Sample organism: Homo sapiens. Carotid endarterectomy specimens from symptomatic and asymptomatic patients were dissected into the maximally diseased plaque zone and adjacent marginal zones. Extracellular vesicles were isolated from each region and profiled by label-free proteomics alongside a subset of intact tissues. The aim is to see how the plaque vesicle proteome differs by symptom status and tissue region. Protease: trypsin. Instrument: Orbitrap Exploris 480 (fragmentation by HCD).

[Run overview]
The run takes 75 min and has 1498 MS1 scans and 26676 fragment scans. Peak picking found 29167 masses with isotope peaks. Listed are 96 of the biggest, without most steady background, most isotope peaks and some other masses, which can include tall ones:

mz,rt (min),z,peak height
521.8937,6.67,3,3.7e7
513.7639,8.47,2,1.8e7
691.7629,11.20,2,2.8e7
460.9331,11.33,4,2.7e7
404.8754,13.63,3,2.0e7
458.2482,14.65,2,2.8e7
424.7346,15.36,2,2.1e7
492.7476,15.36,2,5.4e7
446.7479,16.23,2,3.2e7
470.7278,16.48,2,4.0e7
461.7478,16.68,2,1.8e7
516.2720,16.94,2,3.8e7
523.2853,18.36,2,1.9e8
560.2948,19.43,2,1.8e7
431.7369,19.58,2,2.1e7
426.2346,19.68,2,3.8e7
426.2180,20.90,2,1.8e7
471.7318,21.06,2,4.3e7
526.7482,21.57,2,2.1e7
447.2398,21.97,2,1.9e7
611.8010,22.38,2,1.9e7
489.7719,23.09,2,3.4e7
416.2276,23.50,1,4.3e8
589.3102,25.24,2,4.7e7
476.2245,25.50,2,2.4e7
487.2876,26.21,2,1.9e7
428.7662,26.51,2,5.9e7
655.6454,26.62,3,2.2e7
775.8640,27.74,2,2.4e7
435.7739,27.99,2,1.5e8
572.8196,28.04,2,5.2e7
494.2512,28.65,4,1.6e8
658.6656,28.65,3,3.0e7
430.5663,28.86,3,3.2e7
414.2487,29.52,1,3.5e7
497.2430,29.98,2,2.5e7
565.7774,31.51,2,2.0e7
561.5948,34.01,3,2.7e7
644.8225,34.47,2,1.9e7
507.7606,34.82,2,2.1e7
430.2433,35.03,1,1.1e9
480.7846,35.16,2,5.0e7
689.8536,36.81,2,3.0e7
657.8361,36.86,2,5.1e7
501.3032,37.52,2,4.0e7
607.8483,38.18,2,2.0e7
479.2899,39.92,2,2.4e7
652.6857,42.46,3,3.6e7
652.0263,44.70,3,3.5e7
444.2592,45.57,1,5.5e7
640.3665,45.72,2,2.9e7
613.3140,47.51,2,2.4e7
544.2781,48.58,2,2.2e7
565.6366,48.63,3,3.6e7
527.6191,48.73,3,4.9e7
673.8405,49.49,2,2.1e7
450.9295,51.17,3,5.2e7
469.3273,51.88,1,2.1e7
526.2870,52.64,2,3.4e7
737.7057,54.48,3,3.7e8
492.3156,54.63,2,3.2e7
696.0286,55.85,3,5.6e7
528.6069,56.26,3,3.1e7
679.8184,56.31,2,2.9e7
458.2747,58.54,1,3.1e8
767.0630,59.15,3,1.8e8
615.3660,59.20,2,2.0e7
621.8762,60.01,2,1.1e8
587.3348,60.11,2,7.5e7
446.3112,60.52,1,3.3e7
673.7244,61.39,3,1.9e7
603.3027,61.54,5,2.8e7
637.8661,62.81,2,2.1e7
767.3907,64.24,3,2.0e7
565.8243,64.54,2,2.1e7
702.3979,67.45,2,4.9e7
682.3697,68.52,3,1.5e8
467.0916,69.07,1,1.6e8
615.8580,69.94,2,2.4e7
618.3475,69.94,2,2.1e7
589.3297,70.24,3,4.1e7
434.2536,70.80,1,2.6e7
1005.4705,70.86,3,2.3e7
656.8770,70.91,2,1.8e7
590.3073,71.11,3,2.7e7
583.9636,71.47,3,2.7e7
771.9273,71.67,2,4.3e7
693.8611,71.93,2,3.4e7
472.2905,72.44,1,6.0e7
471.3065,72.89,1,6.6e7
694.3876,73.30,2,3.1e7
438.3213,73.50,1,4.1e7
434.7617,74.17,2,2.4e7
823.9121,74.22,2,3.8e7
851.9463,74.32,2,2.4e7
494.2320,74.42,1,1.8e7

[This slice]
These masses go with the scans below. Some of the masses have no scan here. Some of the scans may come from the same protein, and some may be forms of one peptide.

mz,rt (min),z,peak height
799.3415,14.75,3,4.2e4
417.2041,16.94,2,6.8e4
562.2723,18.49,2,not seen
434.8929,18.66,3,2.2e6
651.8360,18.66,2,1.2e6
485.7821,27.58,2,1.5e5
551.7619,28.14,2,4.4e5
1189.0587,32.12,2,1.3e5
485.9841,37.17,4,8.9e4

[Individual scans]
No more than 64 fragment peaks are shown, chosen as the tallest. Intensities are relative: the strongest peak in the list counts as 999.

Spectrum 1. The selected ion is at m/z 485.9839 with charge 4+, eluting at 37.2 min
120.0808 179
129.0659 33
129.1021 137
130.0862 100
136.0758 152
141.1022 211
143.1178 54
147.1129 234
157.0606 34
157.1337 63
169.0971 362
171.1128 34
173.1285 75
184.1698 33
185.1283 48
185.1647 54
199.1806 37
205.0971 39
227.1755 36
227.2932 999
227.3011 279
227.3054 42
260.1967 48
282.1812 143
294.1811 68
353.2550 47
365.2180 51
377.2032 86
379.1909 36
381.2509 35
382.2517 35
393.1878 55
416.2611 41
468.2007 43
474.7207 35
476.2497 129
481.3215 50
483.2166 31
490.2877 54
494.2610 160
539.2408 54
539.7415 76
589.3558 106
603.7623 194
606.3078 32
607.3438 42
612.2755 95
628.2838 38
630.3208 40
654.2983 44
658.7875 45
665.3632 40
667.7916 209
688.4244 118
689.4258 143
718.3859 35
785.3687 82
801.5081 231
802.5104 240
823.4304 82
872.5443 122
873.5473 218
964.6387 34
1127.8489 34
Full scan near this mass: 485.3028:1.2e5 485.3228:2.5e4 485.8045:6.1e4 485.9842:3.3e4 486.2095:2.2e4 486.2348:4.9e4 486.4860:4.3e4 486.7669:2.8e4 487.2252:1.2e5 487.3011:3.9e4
Peak labels: 120.0808 imm(F); 129.1021 y1-H2O; 130.0862 y1-NH3; 136.0758 imm(Y); 147.1129 y1; 294.1811 y2; 365.2180 y3; 393.1878 b6++; 474.7207 b7++; 476.2497 y4-H2O; 494.2610 y4; 539.2408 b8++; 603.7623 b9++; 607.3438 y5; 658.7875 b10-H2O++; 667.7916 b10++; 785.3687 b6
Top hit: NFRTEHYEEQIEAFK - confident, 99%

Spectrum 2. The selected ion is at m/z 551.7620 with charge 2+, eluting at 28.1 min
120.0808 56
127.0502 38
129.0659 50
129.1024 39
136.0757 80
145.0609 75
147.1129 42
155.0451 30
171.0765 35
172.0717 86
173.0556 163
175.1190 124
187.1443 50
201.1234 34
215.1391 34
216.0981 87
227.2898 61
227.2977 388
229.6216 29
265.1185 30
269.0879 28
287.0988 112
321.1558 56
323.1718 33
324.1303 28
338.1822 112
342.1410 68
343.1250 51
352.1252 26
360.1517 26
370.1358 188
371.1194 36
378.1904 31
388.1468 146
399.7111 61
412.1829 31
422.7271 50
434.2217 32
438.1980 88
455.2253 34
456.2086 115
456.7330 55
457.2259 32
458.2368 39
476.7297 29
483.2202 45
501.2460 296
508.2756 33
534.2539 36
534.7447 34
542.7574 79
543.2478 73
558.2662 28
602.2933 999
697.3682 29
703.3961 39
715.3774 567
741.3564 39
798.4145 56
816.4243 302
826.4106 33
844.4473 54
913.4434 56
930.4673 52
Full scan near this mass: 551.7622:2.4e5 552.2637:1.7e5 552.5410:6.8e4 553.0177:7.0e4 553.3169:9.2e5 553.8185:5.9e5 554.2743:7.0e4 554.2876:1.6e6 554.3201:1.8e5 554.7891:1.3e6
Peak labels: 136.0757 imm(Y); 145.0609 a2; 155.0451 b2-H2O; 172.0717 GN internal; 173.0556 b2; 175.1190 y1; 187.1443 TL-CO internal; 215.1391 TL internal; 216.0981 NT internal; 265.1185 TY internal; 269.0879 b3-H2O; 287.0988 b3; 321.1558 y2-NH3; 338.1822 y2; 360.1517 a4; 370.1358 b4-H2O; 371.1194 b4-NH3; 388.1468 b4; 399.7111 y6-H2O++; 456.7330 y7-H2O++; 457.2259 y7-NH3++; 483.2202 b5-H2O; 501.2460 y3; 542.7574 parent-H2O++; 543.2478 parent-NH3++; 602.2933 y4; 697.3682 y5-H2O; 715.3774 y5; 798.4145 y6-H2O; 816.4243 y6; 913.4434 y7-NH3; 930.4673 y7
Top hit: DGNTLTYYR - confident, 99%

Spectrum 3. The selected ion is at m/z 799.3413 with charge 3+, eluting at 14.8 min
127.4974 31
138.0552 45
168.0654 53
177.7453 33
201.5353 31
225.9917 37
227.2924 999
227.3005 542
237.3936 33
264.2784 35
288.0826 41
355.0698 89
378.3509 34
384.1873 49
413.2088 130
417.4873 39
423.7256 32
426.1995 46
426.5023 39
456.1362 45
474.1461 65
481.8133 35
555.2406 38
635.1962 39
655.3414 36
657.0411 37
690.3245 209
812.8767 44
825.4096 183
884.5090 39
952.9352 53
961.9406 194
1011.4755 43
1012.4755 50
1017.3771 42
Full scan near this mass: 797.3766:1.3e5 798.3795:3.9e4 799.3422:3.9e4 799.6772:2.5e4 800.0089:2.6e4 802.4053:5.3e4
Peak labels: 288.0826 b3; 413.2088 y9++; 426.1995 P(ox)GPTG internal; 456.1362 b5-H2O; 474.1461 b5; 555.2406 P(ox)GPTGE internal; 655.3414 y7; 690.3245 y15++; 812.8767 y18++; 825.4096 y9; 952.9352 y21-H2O++; 961.9406 y21++; 1011.4755 y11; 1012.4755 y11 isotope; 1017.3771 b11
Top hit: GDDGEP(ox)GQTGSP(ox)GPTGEP(ox)GPSGPP(ox)GK - doubtful, 30%; else something unlisted - leaning, 70%

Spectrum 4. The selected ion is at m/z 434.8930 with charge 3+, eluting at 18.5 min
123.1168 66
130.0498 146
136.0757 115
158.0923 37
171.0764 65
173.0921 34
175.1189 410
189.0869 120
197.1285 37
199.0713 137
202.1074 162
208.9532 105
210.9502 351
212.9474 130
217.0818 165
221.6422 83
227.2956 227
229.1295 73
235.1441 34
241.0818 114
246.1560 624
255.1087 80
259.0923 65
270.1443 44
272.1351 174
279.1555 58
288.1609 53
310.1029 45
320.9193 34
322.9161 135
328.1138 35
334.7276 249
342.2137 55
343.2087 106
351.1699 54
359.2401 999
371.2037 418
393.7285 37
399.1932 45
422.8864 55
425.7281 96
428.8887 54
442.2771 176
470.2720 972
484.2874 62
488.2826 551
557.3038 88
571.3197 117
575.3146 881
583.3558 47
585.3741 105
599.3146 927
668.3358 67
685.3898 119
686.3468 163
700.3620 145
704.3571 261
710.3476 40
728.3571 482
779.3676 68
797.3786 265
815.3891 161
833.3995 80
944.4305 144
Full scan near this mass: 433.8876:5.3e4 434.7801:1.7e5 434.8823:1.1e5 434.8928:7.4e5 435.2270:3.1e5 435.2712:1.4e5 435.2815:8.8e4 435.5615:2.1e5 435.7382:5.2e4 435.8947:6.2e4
Peak labels: 158.0923 y1-NH3; 175.1189 y1; 189.0869 ES-CO internal; 199.0713 ES-H2O internal; 217.0818 ES internal; 229.1295 y2-NH3; 241.0818 EE-H2O internal; 246.1560 y2; 255.1087 b2-NH3; 259.0923 EE internal; 272.1351 b2; 279.1555 y5-H2O++; 288.1609 y5++; 342.2137 y3-NH3; 343.2087 a3; 359.2401 y3; 371.2037 b3; 399.1932 b7-H2O++; 428.8887 parent-H2O+++; 442.2771 a4; 470.2720 b4; 484.2874 RVVE internal; 488.2826 y4; 557.3038 y5-H2O; 571.3197 a5; 575.3146 y5; 599.3146 b5; 686.3468 y6-H2O; 700.3620 a6; 704.3571 y6; 710.3476 b6-H2O; 728.3571 b6; 797.3786 b7-H2O; 815.3891 b7; 833.3995 y7; 944.4305 b8
Top hit: DRVVEESELAR - confident, 99%

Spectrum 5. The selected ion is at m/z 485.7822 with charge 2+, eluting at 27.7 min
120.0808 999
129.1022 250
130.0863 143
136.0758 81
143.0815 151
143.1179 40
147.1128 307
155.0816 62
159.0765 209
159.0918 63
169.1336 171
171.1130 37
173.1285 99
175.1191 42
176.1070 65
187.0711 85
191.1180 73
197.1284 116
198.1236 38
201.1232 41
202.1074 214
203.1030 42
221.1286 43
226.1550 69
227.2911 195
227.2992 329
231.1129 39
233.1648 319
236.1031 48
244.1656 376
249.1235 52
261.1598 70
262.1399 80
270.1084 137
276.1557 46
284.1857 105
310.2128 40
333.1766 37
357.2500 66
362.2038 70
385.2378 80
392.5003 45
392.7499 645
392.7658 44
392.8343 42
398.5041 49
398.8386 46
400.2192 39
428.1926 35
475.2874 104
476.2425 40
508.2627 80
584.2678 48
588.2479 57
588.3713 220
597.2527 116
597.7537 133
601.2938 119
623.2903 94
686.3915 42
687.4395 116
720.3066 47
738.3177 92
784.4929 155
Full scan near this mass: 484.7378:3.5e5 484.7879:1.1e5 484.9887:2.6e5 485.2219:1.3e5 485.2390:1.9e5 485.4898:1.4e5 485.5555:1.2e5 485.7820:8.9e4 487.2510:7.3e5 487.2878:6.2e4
Peak labels: 129.1022 y1-H2O; 130.0863 y1-NH3; 147.1128 y1; 159.0765 a2; 187.0711 b2; 310.2128 PVL internal; 362.2038 y3; 392.7499 y7++; 475.2874 y4; 588.3713 y5; 687.4395 y6; 784.4929 y7
Top hit: DAPVLISQK - confident, 99%

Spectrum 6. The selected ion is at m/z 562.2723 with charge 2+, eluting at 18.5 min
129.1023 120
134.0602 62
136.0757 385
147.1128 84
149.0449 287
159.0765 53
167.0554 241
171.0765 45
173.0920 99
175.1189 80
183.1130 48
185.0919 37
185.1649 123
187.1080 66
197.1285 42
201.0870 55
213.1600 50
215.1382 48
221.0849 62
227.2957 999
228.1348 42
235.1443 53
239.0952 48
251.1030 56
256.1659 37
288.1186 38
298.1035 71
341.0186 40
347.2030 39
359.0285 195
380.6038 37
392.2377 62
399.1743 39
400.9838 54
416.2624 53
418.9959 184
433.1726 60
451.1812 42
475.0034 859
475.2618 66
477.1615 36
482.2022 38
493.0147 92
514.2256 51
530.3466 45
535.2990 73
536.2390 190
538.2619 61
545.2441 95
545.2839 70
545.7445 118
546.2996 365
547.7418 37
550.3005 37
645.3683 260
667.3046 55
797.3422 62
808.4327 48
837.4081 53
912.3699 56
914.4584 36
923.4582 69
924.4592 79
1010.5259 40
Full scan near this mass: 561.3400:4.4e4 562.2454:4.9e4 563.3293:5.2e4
Peak labels: 136.0757 imm(Y); 173.0920 a2; 175.1189 y1; 201.0870 b2; 288.1186 a3; 298.1035 b3-H2O; 347.2030 y3; 475.2618 y4; 546.2996 y5; 645.3683 y6; 808.4327 y7; 923.4582 y8; 924.4592 y8 isotope
Top hit: EADYVAQATR - confident, 99%

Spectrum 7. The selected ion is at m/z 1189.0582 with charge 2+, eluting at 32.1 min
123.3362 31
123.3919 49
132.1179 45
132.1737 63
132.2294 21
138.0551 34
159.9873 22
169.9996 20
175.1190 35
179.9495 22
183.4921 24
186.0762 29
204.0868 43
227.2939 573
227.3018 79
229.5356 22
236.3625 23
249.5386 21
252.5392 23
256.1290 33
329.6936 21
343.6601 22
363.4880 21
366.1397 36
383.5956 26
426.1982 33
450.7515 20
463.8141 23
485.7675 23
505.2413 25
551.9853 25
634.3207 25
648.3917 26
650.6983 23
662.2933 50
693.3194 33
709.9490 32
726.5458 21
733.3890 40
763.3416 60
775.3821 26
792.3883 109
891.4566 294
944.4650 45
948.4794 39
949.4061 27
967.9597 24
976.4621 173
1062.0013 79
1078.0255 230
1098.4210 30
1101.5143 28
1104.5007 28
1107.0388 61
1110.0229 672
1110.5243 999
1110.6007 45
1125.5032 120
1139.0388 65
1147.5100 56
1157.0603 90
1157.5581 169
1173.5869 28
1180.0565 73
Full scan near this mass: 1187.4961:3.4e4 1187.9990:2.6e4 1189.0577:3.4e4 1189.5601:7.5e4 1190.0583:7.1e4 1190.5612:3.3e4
Peak labels: 175.1190 y1; 256.1290 b3; 426.1982 b5; 505.2413 b6-H2O; 662.2933 y6; 693.3194 b8; 763.3416 y7; 792.3883 b9; 891.4566 b10; 944.4650 y20-CH4SO++; 948.4794 b11; 949.4061 y9; 976.4621 y20++; 1078.0255 y23-CH4SO++; 1101.5143 y23-NH3++; 1110.0229 y23++; 1110.5243 y23++ isotope; 1147.5100 y11; 1157.0603 parent-CH4SO++; 1157.5581 parent-CH4SO++ isotope; 1173.5869 b13; 1180.0565 parent-H2O++
Top hit: TGPP(ox)GPP(ox)GVVGPQGPTGETGPM(ox)GER - tentative, 60%; else TGPP(ox)GPP(ox)GVVGPQGPTGETGP(ox)MGER - doubtful, 10%; else something unlisted - doubtful, 30%
Same sequence; the site is what is uncertain.

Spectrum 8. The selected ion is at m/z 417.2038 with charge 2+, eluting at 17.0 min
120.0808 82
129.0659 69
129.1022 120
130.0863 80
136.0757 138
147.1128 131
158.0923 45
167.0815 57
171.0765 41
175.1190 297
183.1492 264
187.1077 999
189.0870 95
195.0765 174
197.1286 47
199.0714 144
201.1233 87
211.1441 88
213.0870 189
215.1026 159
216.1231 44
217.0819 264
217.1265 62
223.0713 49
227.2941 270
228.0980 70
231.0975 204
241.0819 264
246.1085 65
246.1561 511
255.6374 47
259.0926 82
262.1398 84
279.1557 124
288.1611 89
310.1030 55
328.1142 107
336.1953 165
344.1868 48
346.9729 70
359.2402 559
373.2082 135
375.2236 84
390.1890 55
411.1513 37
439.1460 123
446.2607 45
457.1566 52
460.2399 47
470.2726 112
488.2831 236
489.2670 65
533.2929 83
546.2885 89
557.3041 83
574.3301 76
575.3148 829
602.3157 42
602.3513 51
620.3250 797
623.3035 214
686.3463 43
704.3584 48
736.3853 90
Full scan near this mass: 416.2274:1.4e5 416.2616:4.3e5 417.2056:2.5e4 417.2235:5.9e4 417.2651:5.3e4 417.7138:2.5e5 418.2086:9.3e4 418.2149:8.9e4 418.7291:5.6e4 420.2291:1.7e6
Compared with scan 4, this peptide measures about 469.26 Da lighter. Recurring here: scan 4's y1, y2, y3, y4, y5, y5++ and y6. Moved by the same mass: that scan's b6 to 259.0926 (b2 here).
Peak labels: 158.0923 y1-NH3; 175.1190 y1; 231.0975 a2; 241.0819 b2-H2O; 246.1561 y2; 259.0926 b2; 279.1557 y5-H2O++; 288.1611 y5++; 328.1142 b3-H2O; 359.2402 y3; 457.1566 b4-H2O; 470.2726 y4-H2O; 488.2831 y4; 557.3041 y5-H2O; 575.3148 y5; 686.3463 y6-H2O; 704.3584 y6
Top hit: EESELAR - confident, 99%

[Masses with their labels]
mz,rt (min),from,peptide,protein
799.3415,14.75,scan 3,GDDGEP(ox)GQTGSP(ox)GPTGEP(ox)GPSGPP(ox)GK (only a guess),"COL5A1, if the peptide is right"
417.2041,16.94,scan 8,EESELAR,C9 (or a close relative)
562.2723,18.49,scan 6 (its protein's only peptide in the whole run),EADYVAQATR,HEBP1 (rests on one peptide)
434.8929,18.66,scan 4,DRVVEESELAR,C9
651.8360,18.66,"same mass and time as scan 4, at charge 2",DRVVEESELAR,C9
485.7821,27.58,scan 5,DAPVLISQK,C9
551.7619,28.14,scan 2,DGNTLTYYR,C9
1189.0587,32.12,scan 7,TGPP(ox)GPP(ox)GVVGPQGPTGETGPM(ox)GER (uncertain),"COL5A1, if the peptide is right"
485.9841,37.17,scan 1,NFRTEHYEEQIEAFK,C9

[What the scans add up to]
- Scans 1, 2, 4, 5 and 8: 5 peptides of Complement component C9 (C9, P02748). These scans cover residues 144-154, 186-194, 211-225 and 464-472 of its 559 residues. 1 of the peptides could also come from a close relative.